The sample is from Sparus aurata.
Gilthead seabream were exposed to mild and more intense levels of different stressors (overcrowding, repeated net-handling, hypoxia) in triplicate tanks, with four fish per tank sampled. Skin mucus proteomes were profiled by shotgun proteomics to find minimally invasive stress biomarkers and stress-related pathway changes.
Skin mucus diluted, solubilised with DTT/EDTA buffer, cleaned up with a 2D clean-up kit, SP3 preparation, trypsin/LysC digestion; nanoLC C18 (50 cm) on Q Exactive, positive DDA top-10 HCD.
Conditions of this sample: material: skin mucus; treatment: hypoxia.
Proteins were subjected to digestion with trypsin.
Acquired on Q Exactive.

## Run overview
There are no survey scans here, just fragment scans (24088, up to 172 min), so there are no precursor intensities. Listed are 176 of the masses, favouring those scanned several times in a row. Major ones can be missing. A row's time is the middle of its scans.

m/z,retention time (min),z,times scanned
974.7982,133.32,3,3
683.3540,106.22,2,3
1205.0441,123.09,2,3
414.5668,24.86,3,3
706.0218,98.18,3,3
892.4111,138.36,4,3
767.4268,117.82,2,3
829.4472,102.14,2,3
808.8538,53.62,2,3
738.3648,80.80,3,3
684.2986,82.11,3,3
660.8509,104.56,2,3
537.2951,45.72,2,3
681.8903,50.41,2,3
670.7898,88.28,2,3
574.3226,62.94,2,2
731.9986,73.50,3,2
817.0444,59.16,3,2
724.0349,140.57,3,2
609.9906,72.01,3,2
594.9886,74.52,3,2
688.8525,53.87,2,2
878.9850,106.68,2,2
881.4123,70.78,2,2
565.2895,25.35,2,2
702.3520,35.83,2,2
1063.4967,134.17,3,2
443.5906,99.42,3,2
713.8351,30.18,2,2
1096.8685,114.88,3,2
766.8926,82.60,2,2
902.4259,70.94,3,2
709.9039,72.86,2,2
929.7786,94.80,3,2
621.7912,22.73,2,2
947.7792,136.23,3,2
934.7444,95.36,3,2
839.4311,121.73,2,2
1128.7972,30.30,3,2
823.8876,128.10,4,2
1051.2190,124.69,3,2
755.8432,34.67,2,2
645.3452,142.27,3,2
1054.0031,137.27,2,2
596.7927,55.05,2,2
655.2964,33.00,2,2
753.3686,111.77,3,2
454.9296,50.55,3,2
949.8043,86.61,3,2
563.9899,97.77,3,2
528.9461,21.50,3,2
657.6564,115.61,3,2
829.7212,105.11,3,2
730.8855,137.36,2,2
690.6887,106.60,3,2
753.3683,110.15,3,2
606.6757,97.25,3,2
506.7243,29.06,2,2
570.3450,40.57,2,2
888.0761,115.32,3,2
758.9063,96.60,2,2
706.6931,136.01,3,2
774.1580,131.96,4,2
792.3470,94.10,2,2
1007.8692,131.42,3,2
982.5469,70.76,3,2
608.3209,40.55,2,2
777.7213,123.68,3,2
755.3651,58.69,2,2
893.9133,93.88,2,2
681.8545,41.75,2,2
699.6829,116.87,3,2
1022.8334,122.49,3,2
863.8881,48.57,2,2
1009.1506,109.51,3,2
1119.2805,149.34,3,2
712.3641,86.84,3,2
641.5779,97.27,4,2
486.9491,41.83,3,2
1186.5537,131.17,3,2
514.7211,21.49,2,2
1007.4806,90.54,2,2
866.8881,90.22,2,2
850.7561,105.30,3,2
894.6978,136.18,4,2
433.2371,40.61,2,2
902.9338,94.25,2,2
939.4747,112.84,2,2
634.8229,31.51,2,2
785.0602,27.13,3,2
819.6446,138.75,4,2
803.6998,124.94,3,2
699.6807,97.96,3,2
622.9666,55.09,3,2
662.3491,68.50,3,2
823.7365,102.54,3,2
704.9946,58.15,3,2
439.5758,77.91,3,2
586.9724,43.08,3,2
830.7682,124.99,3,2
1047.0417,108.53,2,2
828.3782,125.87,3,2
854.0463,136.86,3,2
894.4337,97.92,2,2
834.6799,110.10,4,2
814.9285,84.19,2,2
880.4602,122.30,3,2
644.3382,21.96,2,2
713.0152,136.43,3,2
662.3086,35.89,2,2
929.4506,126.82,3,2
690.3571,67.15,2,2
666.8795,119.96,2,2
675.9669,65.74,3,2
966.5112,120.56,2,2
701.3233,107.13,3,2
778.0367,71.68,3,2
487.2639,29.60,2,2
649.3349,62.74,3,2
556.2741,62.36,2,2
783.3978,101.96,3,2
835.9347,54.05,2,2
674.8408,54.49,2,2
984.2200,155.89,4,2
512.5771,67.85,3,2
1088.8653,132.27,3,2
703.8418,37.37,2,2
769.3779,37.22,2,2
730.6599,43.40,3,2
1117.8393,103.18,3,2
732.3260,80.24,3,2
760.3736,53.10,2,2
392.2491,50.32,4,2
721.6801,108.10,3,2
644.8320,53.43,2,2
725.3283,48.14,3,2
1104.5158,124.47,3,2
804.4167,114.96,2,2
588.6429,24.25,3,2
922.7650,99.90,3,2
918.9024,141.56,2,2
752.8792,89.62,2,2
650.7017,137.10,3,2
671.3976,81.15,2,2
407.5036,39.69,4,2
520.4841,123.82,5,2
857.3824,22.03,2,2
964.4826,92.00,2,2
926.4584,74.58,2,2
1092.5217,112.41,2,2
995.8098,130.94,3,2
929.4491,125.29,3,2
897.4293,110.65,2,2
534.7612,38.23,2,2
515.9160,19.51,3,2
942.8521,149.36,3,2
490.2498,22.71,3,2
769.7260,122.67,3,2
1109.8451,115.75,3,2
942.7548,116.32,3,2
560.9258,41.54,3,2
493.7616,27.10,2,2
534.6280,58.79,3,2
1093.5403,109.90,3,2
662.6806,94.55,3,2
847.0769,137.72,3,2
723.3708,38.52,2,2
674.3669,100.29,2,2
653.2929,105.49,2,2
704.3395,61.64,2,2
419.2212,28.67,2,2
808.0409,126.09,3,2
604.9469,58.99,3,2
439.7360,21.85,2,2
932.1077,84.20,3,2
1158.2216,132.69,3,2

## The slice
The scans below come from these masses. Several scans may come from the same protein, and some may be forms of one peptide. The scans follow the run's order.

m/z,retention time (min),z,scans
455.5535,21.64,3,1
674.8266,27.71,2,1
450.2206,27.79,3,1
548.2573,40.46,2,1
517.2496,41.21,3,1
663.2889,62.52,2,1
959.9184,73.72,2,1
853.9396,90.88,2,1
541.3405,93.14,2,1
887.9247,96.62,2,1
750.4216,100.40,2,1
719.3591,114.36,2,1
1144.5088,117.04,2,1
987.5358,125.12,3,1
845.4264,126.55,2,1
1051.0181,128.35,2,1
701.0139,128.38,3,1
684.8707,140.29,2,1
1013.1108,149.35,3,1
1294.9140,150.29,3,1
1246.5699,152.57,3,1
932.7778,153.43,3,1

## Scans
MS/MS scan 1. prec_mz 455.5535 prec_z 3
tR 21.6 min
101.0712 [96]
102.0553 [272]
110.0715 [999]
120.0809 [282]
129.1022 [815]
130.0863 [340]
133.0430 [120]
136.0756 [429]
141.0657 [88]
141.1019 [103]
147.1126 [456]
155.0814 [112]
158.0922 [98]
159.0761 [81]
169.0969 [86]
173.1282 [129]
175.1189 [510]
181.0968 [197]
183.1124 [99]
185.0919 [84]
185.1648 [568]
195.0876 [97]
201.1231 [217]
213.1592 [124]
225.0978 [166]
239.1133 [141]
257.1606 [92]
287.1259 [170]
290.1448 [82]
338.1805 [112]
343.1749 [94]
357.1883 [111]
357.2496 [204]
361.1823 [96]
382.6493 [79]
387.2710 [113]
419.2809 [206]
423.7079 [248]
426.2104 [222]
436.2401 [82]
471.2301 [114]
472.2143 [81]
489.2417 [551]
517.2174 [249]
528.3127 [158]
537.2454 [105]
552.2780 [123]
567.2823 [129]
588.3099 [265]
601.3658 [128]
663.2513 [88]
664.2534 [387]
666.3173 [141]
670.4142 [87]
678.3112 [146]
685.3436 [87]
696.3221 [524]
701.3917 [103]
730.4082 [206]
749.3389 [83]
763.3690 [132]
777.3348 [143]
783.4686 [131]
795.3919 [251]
Peaks accounted for:
mz,ion
489.24,y4
175.12,y1
664.25,b5
102.06,imm(E)
588.31,y5
517.22,b4
181.10,y3 2+
777.33,b6
133.04,imm(C(cam))
471.23,y4-H2O
357.19,b3
701.39,y6
158.09,y1-NH3
101.07,imm(Q)
361.18,y3
343.17,y3-H2O
749.34,a6
290.14,y2
472.21,y4-NH3
Interpretation: RAEC[Carbamidomethyl]M[Oxidation]LVQADR, probability 0.99

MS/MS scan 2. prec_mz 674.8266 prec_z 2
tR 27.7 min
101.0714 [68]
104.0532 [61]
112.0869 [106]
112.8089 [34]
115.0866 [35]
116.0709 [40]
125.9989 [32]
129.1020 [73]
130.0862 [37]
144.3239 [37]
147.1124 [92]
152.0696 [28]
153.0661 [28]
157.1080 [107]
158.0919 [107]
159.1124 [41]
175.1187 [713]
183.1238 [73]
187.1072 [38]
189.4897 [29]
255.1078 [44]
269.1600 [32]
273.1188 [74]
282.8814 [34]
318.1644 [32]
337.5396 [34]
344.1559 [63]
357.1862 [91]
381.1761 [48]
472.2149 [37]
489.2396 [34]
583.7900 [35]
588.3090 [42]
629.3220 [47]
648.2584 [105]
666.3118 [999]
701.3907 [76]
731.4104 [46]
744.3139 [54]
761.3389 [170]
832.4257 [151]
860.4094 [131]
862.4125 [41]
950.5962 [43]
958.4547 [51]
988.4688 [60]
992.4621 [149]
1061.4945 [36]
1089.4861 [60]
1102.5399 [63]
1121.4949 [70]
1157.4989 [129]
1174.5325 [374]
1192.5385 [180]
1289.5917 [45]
Against scan 1, the neutral mass is about 16.00 Da lighter. The peaks in common include scan 1's b3, y1, y4, y5 and y6. Shifted by that mass: scan 1's b5 to 648.26, b6 to 761.34.
Peaks accounted for:
mz,ion
666.31,parent-NH3 2+
175.12,y1
1174.53,b10
1192.54,y10
761.34,b6
832.43,y7
992.46,y8
860.41,b7
1157.50,b10-NH3
157.11,y1-H2O
158.09,y1-NH3
112.09,imm(R-NH3)
648.26,b5
357.19,b3
701.39,y6
273.12,y2-NH3
1121.49,y9
101.07,imm(Q)
344.16,y3-NH3
104.05,imm(M)
988.47,b8
744.31,b6-NH3
381.18,b6 2+
588.31,y5
472.21,y4-NH3
489.24,y4
Interpretation: RAEC[Carbamidomethyl]MLVQADR, probability 0.99

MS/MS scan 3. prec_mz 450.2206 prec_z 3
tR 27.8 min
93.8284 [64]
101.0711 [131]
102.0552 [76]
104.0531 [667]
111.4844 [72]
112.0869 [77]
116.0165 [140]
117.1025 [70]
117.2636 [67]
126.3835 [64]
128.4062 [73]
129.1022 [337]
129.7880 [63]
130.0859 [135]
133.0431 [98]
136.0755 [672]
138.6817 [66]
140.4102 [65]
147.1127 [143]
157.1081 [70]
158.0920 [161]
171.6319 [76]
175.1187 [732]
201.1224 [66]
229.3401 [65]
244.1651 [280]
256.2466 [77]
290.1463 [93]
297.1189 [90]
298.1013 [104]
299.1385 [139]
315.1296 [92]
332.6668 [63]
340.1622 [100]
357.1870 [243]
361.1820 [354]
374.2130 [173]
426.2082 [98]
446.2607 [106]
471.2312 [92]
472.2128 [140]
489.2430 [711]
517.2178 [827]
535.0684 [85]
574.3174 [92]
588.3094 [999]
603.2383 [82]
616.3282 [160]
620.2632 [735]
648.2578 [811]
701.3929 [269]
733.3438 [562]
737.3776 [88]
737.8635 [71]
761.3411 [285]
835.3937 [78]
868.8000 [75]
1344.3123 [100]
Same neutral mass as scan 2, at another charge and at about the same time. The peaks in common include scan 2's b3, b5, b6, y1, y4, y5 and y6.
Peaks accounted for:
mz,ion
588.31,y5
517.22,b4
648.26,b5
620.26,a5
175.12,y1
489.24,y4
104.05,imm(M)
733.34,a6
361.18,y3
761.34,b6
701.39,y6
357.19,b3
158.09,y1-NH3
472.21,y4-NH3
101.07,imm(Q)
340.16,b3-NH3
133.04,imm(C(cam))
290.15,y2
315.13,QAD internal
471.23,y4-H2O
112.09,imm(R-NH3)
102.06,imm(E)
157.11,y1-H2O
Interpretation: RAEC[Carbamidomethyl]MLVQADR, probability 0.99

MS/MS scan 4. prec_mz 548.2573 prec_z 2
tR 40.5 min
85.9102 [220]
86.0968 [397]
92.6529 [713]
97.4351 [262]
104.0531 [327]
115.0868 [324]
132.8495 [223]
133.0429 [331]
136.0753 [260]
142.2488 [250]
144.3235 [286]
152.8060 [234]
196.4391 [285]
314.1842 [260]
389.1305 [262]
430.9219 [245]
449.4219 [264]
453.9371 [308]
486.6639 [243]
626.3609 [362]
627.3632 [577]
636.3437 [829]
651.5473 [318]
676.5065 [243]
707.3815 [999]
Peaks accounted for:
mz,ion
707.38,y6
636.34,y5
86.10,imm(L/I)
133.04,a1
104.05,imm(M)
389.13,b3
136.08,imm(Y)
Interpretation: C[Carbamidomethyl]PMAGYQIR, probability 0.90

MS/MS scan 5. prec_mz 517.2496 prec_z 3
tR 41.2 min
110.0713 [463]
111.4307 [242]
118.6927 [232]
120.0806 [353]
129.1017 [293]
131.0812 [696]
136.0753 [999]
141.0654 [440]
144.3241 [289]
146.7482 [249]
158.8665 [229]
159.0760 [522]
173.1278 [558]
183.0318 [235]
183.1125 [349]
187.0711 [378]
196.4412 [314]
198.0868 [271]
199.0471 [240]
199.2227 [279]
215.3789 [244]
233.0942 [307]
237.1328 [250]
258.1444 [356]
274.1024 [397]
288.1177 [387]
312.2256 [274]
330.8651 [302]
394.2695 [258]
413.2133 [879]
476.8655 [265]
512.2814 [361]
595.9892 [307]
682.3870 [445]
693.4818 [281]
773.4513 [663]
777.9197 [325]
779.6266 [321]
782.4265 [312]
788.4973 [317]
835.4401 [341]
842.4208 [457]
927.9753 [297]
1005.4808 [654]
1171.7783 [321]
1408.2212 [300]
Peaks accounted for:
mz,ion
136.08,imm(Y)
413.21,y3
131.08,a2
1005.48,y8
159.08,b2
110.07,imm(H)
842.42,y7
682.39,y6
141.07,b2-H2O
274.10,SGE internal
288.12,GET internal
512.28,y4
258.14,y2-H2O
129.10,y1-H2O
198.09,b3-H2O
Interpretation: ASGETVYC[Carbamidomethyl]GLVHEK, probability 0.90

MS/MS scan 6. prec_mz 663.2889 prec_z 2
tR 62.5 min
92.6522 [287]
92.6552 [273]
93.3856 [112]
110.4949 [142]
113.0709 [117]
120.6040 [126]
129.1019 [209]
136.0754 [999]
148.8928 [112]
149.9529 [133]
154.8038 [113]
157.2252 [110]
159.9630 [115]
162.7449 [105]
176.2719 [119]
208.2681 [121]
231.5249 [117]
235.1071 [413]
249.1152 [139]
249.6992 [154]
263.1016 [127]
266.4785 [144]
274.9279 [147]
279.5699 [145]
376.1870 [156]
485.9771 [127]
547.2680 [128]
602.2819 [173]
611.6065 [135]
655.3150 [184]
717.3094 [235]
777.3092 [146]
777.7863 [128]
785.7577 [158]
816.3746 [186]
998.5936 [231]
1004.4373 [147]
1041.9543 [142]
Peaks accounted for:
mz,ion
136.08,imm(Y)
717.31,y5
129.10,y1-H2O
816.37,y6
602.28,y4
1004.44,y8
Interpretation: ASYGMVDYYEK, probability 0.90

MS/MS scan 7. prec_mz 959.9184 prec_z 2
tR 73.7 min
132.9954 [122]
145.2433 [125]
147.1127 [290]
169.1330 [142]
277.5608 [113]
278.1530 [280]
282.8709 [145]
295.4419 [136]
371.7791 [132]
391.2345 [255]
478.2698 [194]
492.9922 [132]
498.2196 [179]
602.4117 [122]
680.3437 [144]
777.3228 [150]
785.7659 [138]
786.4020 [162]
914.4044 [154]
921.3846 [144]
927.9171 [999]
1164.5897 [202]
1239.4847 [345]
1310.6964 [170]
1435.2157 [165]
Peaks accounted for:
mz,ion
927.92,parent-CH4SO 2+
1239.48,b10
147.11,y1
278.15,y2
391.23,y3
478.27,y4
498.22,b8 2+
680.34,y6
Interpretation: M[Oxidation]AEQAERYEDMASLMK, probability 0.90

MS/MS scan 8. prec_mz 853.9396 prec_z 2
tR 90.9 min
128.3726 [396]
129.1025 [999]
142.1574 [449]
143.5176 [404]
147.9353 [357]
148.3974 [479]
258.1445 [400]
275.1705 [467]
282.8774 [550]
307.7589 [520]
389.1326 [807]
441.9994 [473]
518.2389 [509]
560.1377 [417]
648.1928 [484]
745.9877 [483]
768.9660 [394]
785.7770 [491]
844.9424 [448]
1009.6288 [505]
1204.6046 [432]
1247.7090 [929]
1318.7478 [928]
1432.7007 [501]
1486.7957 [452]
Relative to scan 4, this peptide measures about 611.36 Da heavier. Recurring here: that scan's b3. Shifted by that mass: scan 4's y5 to 1247.71 (y10 here), y6 to 1318.75 (y11 here).
Peaks accounted for:
mz,ion
129.10,y1-H2O
1247.71,y10
1318.75,y11
389.13,b3
1432.70,b12
275.17,y2
844.94,parent-H2O 2+
258.14,y2-NH3
Interpretation: C[Carbamidomethyl]PMAGYQIRELLQK, probability 0.60

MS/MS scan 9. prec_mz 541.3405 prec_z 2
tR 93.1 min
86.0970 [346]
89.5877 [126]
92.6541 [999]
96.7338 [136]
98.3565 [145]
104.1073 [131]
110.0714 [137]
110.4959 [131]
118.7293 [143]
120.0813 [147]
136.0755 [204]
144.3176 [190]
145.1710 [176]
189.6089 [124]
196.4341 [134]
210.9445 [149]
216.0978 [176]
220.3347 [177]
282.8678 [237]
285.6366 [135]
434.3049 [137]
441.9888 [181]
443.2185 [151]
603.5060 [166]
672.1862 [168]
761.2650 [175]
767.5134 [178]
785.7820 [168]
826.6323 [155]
Peaks accounted for:
mz,ion
86.10,imm(L/I)
767.51,y7
216.10,b3
Interpretation: SGAVPVGLLLR, probability 0.60

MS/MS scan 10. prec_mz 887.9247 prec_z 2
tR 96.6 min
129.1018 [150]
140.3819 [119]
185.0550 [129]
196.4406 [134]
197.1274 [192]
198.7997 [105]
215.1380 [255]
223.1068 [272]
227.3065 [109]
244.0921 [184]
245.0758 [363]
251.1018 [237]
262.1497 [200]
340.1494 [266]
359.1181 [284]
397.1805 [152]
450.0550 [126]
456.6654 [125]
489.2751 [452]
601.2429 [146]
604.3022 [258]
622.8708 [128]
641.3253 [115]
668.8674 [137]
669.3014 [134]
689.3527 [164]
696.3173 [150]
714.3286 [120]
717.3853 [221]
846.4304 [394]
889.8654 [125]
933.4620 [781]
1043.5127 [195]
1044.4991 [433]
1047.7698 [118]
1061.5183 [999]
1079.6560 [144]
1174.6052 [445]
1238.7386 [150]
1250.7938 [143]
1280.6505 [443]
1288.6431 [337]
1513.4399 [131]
Peaks accounted for: none
Interpretation: no peptide assigned

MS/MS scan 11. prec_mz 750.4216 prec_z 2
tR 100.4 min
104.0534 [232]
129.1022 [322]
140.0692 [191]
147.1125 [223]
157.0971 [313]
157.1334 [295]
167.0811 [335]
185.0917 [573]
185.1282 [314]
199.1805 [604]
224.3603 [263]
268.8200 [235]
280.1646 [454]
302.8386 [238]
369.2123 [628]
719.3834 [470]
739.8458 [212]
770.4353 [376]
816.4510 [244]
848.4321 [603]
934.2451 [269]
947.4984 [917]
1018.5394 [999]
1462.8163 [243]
Peaks accounted for:
mz,ion
1018.54,y10
947.50,y9
369.21,b4
848.43,y8
185.09,PS internal
167.08,PS-H2O internal
129.10,y1-H2O
185.13,b2
157.10,PS-CO internal
157.13,a2
147.11,y1
Interpretation: IAPSIAVESVSDALK, probability 0.99

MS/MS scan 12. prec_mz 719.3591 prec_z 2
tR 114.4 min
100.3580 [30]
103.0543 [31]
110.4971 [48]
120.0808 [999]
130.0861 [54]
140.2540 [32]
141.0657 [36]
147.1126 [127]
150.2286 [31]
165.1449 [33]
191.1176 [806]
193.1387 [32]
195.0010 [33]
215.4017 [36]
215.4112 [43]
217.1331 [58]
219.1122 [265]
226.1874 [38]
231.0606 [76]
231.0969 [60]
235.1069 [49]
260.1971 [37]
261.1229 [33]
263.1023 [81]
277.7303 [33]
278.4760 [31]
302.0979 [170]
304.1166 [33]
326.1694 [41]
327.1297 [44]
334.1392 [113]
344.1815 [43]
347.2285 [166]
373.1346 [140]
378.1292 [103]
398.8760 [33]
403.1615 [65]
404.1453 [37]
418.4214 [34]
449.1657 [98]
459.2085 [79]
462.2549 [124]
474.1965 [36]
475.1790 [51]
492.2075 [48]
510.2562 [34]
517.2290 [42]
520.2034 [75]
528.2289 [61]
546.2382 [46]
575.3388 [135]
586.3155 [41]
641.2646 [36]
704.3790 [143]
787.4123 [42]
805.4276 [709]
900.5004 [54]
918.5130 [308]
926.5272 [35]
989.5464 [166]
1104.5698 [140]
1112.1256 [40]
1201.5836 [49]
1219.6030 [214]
Peaks accounted for:
mz,ion
120.08,imm(F)
191.12,a2
805.43,y7
918.51,y8
219.11,b2
1219.60,y11
302.10,DDA internal
347.23,y3
989.55,y9
704.38,y6
1104.57,y10
575.34,y5
147.11,y1
462.25,y4
334.14,b3
378.13,FDD internal
449.17,b4
263.10,FD internal
459.21,TELD internal
231.06,DD internal
520.20,b5
231.10,TE internal
130.09,y1-NH3
900.50,y8-H2O
1201.58,y11-H2O
235.11,FD-CO internal
492.21,a5
344.18,y6-NH3 2+
787.41,y7-H2O
260.20,y2
Interpretation: AFDDAITELDSIK, probability 0.99

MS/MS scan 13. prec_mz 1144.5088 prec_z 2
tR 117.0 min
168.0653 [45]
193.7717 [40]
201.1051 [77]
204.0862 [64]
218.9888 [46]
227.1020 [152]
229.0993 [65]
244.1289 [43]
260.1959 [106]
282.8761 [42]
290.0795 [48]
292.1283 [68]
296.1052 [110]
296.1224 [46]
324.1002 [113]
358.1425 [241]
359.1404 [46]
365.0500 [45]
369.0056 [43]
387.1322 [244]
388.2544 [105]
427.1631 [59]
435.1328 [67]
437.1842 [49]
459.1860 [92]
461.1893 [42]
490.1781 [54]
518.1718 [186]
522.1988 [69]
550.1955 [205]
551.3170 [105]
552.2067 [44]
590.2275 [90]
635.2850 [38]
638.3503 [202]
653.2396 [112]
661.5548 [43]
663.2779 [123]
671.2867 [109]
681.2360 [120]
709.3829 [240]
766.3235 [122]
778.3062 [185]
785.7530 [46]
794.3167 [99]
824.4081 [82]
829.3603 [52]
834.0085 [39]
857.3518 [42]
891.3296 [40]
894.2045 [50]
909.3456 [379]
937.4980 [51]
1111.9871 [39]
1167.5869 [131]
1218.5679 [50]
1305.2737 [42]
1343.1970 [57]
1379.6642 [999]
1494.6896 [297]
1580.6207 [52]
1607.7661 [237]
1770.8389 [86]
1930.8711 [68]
Peaks accounted for:
mz,ion
1379.66,y13
909.35,b7
1494.69,y14
387.13,PEC[Carbamidomethyl] internal
358.14,b3
709.38,y7
1607.77,y15
550.20,PEC[Carbamidomethyl]Y internal
638.35,y6
518.17,b4
778.31,PEC[Carbamidomethyl]YLD internal
227.10,PE internal
1167.59,y11
663.28,PEC[Carbamidomethyl]YL internal
766.32,a6
681.24,b5
324.10,C[Carbamidomethyl]Y internal
653.24,a5
296.11,C[Carbamidomethyl]Y-CO internal
671.29,PDTELD internal
260.20,y2
551.32,y5
388.25,y4
794.32,b6
1770.84,y16
824.41,y8
201.11,a2
292.13,YGA internal
1930.87,y17
229.10,b2
490.18,a4
937.50,y9
437.18,C[Carbamidomethyl]YL internal
290.08,EC[Carbamidomethyl] internal
552.21,C[Carbamidomethyl]YLD internal
891.33,b7-H2O
Interpretation: MPEC[Carbamidomethyl]YLDPDTELDASYGALK, probability 0.75

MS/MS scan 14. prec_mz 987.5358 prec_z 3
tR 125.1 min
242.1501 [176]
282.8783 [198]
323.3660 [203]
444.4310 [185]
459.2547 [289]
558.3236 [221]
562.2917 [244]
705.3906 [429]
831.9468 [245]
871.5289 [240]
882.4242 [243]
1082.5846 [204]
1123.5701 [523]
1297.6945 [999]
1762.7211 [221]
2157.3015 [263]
Peaks accounted for:
mz,ion
1297.69,y12
1123.57,b11
459.25,y4
831.95,b16 2+
562.29,b11 2+
871.53,y8
558.32,y5
242.15,b2
Interpretation: LQGLSHASTIDILQNAPDDVTLVVSQPK with an M+1 precursor, probability 0.60

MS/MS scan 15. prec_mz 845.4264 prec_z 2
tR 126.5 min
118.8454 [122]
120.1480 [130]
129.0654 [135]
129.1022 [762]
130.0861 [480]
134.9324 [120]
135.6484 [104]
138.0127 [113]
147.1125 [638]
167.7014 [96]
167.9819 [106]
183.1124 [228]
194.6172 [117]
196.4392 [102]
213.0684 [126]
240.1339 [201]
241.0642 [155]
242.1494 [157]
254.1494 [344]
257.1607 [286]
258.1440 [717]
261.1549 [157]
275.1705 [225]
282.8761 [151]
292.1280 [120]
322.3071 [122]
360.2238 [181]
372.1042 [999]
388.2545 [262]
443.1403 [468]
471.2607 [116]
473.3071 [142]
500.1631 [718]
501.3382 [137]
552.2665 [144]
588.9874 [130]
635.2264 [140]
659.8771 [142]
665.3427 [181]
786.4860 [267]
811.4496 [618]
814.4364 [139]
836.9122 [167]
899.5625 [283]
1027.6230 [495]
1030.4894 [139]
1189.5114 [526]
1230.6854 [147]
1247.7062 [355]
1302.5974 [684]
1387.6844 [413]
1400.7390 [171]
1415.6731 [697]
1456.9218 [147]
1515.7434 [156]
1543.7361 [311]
Peaks accounted for:
mz,ion
372.10,b3
129.10,y1-H2O
500.16,b5
258.14,y2-NH3
1415.67,b12
1302.60,b11
147.11,y1
1189.51,b10
1027.62,y8
130.09,y1-NH3
443.14,b4
1387.68,a12
1247.71,y10
1543.74,b13
257.16,y2-H2O
899.56,y7
786.49,y6
388.25,y3
275.17,y2
836.91,parent-NH3 2+
242.15,QI internal
1515.74,a13
241.06,b2
1230.69,y10-NH3
659.88,y11 2+
501.34,y4
129.07,AG internal
213.07,a2
292.13,YQ internal
Interpretation: C[Pyro-carbamidomethyl]PMAGYQIRELLQK, probability 0.75

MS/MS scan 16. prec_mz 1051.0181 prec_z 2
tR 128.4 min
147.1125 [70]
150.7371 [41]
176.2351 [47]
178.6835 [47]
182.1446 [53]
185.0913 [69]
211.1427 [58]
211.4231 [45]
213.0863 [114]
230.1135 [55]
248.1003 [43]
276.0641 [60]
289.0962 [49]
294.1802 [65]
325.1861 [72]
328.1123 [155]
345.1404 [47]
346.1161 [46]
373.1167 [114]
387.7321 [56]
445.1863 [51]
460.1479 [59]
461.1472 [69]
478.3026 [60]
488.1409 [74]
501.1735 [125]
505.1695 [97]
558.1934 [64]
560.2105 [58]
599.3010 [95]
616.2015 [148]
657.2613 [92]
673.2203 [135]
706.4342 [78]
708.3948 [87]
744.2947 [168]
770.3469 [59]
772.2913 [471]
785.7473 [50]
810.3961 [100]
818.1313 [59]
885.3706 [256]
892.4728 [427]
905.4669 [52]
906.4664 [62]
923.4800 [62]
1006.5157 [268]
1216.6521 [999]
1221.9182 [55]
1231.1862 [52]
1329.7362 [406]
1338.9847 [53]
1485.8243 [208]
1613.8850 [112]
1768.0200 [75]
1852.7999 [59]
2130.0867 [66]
Peaks accounted for:
mz,ion
1216.65,y11
772.29,b7
892.47,y8
1329.74,y12
1006.52,y9
885.37,b8
1485.82,y14
744.29,a7
328.11,b3
616.20,b5
673.22,b6
501.17,PDC[Carbamidomethyl]Q internal
213.09,b2
373.12,PDC[Carbamidomethyl] internal
1613.89,y15
599.30,PSTEAL internal
657.26,PDC[Carbamidomethyl]QGV internal
708.39,y6
488.14,b4
325.19,PIN internal
147.11,y1
185.09,a2
294.18,y2
558.19,PDC[Carbamidomethyl]QG internal
478.30,y4
276.06,DC[Carbamidomethyl] internal
460.15,a4
211.14,LP internal
445.19,C[Carbamidomethyl]QGV internal
289.10,C[Carbamidomethyl]Q internal
346.12,C[Carbamidomethyl]QG internal
Interpretation: DPDC[Carbamidomethyl]QGVLPINPSTEALFK, probability 0.99

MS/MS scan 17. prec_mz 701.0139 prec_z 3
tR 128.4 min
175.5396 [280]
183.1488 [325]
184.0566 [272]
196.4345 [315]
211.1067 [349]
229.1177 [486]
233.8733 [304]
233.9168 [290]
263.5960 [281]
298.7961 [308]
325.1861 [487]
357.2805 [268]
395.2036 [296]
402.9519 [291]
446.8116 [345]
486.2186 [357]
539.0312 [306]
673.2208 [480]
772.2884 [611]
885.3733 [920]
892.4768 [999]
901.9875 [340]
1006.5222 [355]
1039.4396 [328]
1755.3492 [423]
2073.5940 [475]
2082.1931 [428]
The same neutral mass as scan 16, in a different charge state and at about the same time. The peaks in common include that scan's b6, b7, b8, y8 and y9.
Peaks accounted for:
mz,ion
892.48,y8
885.37,b8
772.29,b7
325.19,PIN internal
673.22,b6
486.22,PSTEA internal
1006.52,y9
Interpretation: DPDC[Carbamidomethyl]QGVLPINPSTEALFK, probability 0.90

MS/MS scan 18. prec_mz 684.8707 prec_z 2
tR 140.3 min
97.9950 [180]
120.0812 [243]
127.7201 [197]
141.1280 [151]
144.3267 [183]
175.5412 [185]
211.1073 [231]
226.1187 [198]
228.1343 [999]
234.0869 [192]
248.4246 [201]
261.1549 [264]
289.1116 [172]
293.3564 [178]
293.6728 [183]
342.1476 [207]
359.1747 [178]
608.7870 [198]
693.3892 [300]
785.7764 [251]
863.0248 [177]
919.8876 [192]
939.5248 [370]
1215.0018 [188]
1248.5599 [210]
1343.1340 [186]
Peaks accounted for:
mz,ion
228.13,b2
939.52,y8
693.39,y6
261.15,y2
120.08,imm(F)
211.11,b2-NH3
342.15,b3-NH3
359.17,b3
Interpretation: LNMAFVATLFNK, probability 0.90

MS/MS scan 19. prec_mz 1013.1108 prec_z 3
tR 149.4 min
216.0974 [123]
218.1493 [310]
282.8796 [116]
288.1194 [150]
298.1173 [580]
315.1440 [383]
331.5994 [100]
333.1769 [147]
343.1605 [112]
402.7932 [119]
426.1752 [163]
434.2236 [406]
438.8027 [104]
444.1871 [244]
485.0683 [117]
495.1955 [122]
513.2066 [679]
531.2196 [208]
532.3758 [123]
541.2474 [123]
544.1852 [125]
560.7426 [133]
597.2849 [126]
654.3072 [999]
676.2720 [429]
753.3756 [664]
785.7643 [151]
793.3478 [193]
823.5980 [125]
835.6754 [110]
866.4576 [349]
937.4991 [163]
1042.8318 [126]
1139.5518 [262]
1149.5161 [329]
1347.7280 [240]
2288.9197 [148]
Peaks accounted for:
mz,ion
654.31,y6
513.21,b4-H2O
753.38,y7
298.12,b2-H2O
676.27,b5-H2O
434.22,y4
315.14,WQ internal
866.46,y8
1149.52,b9
218.15,y2
1139.55,y11
444.19,b3
531.22,b4
793.35,b6
937.50,y9
426.18,b3-H2O
288.12,TDA internal
333.18,y3
597.28,y5
216.10,QS internal
343.16,VEN internal
Interpretation: [Acetyl]-SWQSYVENLMADGSC[Carbamidomethyl]QDSAIVGYTDAK, probability 0.99

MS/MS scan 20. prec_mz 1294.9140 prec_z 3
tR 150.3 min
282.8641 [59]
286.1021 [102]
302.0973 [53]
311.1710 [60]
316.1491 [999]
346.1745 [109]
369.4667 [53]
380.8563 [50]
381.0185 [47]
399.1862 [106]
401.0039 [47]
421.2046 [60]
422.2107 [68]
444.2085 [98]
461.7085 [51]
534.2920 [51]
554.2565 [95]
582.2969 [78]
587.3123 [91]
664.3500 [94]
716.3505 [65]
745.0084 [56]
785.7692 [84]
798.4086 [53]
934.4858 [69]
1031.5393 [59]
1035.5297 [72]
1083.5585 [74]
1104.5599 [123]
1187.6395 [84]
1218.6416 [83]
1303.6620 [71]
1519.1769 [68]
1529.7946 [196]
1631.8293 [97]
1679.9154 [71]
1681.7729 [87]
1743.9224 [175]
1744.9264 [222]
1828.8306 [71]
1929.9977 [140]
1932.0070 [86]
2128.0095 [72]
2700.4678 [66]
Peaks accounted for:
mz,ion
316.15,y3
1744.93,b15 13C
1529.79,b13
1743.92,b15
1930.00,b16
399.19,b4-H2O
286.10,b3-H2O
444.21,y4
554.26,y5-H2O
1187.64,b10
1679.92,b15-CH4SO
1031.54,b9
302.10,DGE internal
Interpretation: DSTLIM[Oxidation]QLLRDNLTLWTSDSC[Carbamidomethyl]QADGEDSEQQPAE, probability 0.60

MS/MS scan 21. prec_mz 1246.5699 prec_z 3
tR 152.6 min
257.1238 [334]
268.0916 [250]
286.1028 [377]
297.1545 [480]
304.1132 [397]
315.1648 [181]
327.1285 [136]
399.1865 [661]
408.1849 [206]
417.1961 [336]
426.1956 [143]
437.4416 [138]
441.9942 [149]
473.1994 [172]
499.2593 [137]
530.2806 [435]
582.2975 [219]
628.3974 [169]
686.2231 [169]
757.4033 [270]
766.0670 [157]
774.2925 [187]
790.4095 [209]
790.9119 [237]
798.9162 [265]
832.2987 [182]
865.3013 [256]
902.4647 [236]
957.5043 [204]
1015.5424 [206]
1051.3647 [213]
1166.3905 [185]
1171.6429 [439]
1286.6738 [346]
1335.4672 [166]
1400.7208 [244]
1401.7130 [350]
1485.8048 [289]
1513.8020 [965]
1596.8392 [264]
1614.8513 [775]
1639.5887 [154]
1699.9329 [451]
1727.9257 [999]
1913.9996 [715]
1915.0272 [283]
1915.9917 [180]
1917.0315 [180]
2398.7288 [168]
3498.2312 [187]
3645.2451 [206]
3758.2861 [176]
Peaks accounted for:
mz,ion
1727.93,b15
1513.80,b13
1614.85,b14
1914.00,b16
399.19,b4-H2O
297.15,y3-H2O
1699.93,a15
1171.64,b10
530.28,b5
304.11,b3
286.10,b3-H2O
1401.71,b12 13C
1286.67,b11
417.20,b4
257.12,QQ internal
1485.80,a13
757.40,b13 2+
798.92,b14-H2O 2+
1596.84,b14-H2O
1400.72,b12
902.46,b8
1015.54,b9
957.50,b16 2+
315.16,y3
473.20,SEQQ internal
426.20,y4-NH3
499.26,LRDN internal
Interpretation: DSTLIMQLLRDNLTLWTSDSC[Carbamidomethyl]QADGEDSEQQPA, probability 0.90

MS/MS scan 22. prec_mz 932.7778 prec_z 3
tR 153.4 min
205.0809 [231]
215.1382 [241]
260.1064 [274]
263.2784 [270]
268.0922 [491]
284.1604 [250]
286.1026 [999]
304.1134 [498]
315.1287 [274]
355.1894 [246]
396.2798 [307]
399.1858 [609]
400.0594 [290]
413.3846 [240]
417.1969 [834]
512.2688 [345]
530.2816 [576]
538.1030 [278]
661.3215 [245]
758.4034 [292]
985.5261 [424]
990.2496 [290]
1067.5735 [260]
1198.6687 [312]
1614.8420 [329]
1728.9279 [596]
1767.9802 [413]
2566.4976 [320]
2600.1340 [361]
Against scan 21, this peptide measures about 941.38 Da lighter. Recurring here: scan 21's b3, b4, b5 and b14.
Peaks accounted for:
mz,ion
286.10,b3-H2O
417.20,b4
399.19,b4-H2O
530.28,b5
304.11,b3
512.27,b5-H2O
1614.84,b14
260.11,MQ internal
315.13,y3-H2O
661.32,b6
215.14,TL internal
205.08,y2
Interpretation: DSTLIMQLLRDNLTLWTSDSC[Carbamidomethyl]QAD, probability 0.90

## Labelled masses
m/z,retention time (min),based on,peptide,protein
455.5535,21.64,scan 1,RAEC[Carbamidomethyl]M[Oxidation]LVQADR,Plastin-3 (A0A671WPF7)
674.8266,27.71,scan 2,RAEC[Carbamidomethyl]MLVQADR,Plastin-3 (A0A671WPF7)
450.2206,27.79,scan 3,RAEC[Carbamidomethyl]MLVQADR,Plastin-3 (A0A671WPF7)
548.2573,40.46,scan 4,C[Carbamidomethyl]PMAGYQIR,Plastin-3 (A0A671WPF7)
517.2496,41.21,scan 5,ASGETVYC[Carbamidomethyl]GLVHEK,RPL18A
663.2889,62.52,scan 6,ASYGMVDYYEK,a variant or close relative of RNA binding motif protein 4.3 (A0A671XUQ8)
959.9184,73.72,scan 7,M[Oxidation]AEQAERYEDMASLMK,ywhaz
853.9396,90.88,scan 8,C[Carbamidomethyl]PMAGYQIRELLQK (uncertain),"Plastin-3 (A0A671WPF7), if the peptide is right"
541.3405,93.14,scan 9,SGAVPVGLLLR (uncertain),"CPS1, if the peptide is right"
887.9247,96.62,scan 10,not assigned,-
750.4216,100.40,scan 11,IAPSIAVESVSDALK,CPS1
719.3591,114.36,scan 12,AFDDAITELDSIK,ywhaz
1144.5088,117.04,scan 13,MPEC[Carbamidomethyl]YLDPDTELDASYGALK (uncertain),-
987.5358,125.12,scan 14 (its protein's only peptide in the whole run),LQGLSHASTIDILQNAPDDVTLVVSQPK with an M+1 precursor (uncertain),"PTPN13, if the peptide is right (rests on one peptide)"
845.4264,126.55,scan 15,C[Pyro-carbamidomethyl]PMAGYQIRELLQK (uncertain),"Plastin-3 (A0A671WPF7), if the peptide is right"
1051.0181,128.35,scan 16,DPDC[Carbamidomethyl]QGVLPINPSTEALFK,Plastin-3 (A0A671WPF7)
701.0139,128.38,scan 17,DPDC[Carbamidomethyl]QGVLPINPSTEALFK,Plastin-3 (A0A671WPF7)
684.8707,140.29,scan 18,LNMAFVATLFNK,Plastin-3 (A0A671WPF7)
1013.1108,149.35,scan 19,[Acetyl]-SWQSYVENLMADGSC[Carbamidomethyl]QDSAIVGYTDAK,PFN2
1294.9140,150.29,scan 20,DSTLIM[Oxidation]QLLRDNLTLWTSDSC[Carbamidomethyl]QADGEDSEQQPAE (uncertain),"ywhaz, if the peptide is right"
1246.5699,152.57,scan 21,DSTLIMQLLRDNLTLWTSDSC[Carbamidomethyl]QADGEDSEQQPA,ywhaz
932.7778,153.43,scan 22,DSTLIMQLLRDNLTLWTSDSC[Carbamidomethyl]QAD,ywhaz

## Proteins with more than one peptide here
- Scans 1, 2, 3, 4, 16, 17 and 18: 4 peptides of Plastin-3 (LOC115568982, A0A671WPF7). These scans cover residues 28-36, 118-136, 320-330 and 349-360 of its 612 residues. Scans 8 and 15 may belong here too.
- Scans 7, 12, 21 and 22: 4 peptides of 14-3-3 domain-containing protein (ywhaz, A0A671TNW1). These scans cover residues 13-28, 196-208 and 214-246 of its 247 residues. Scan 20 may belong here too.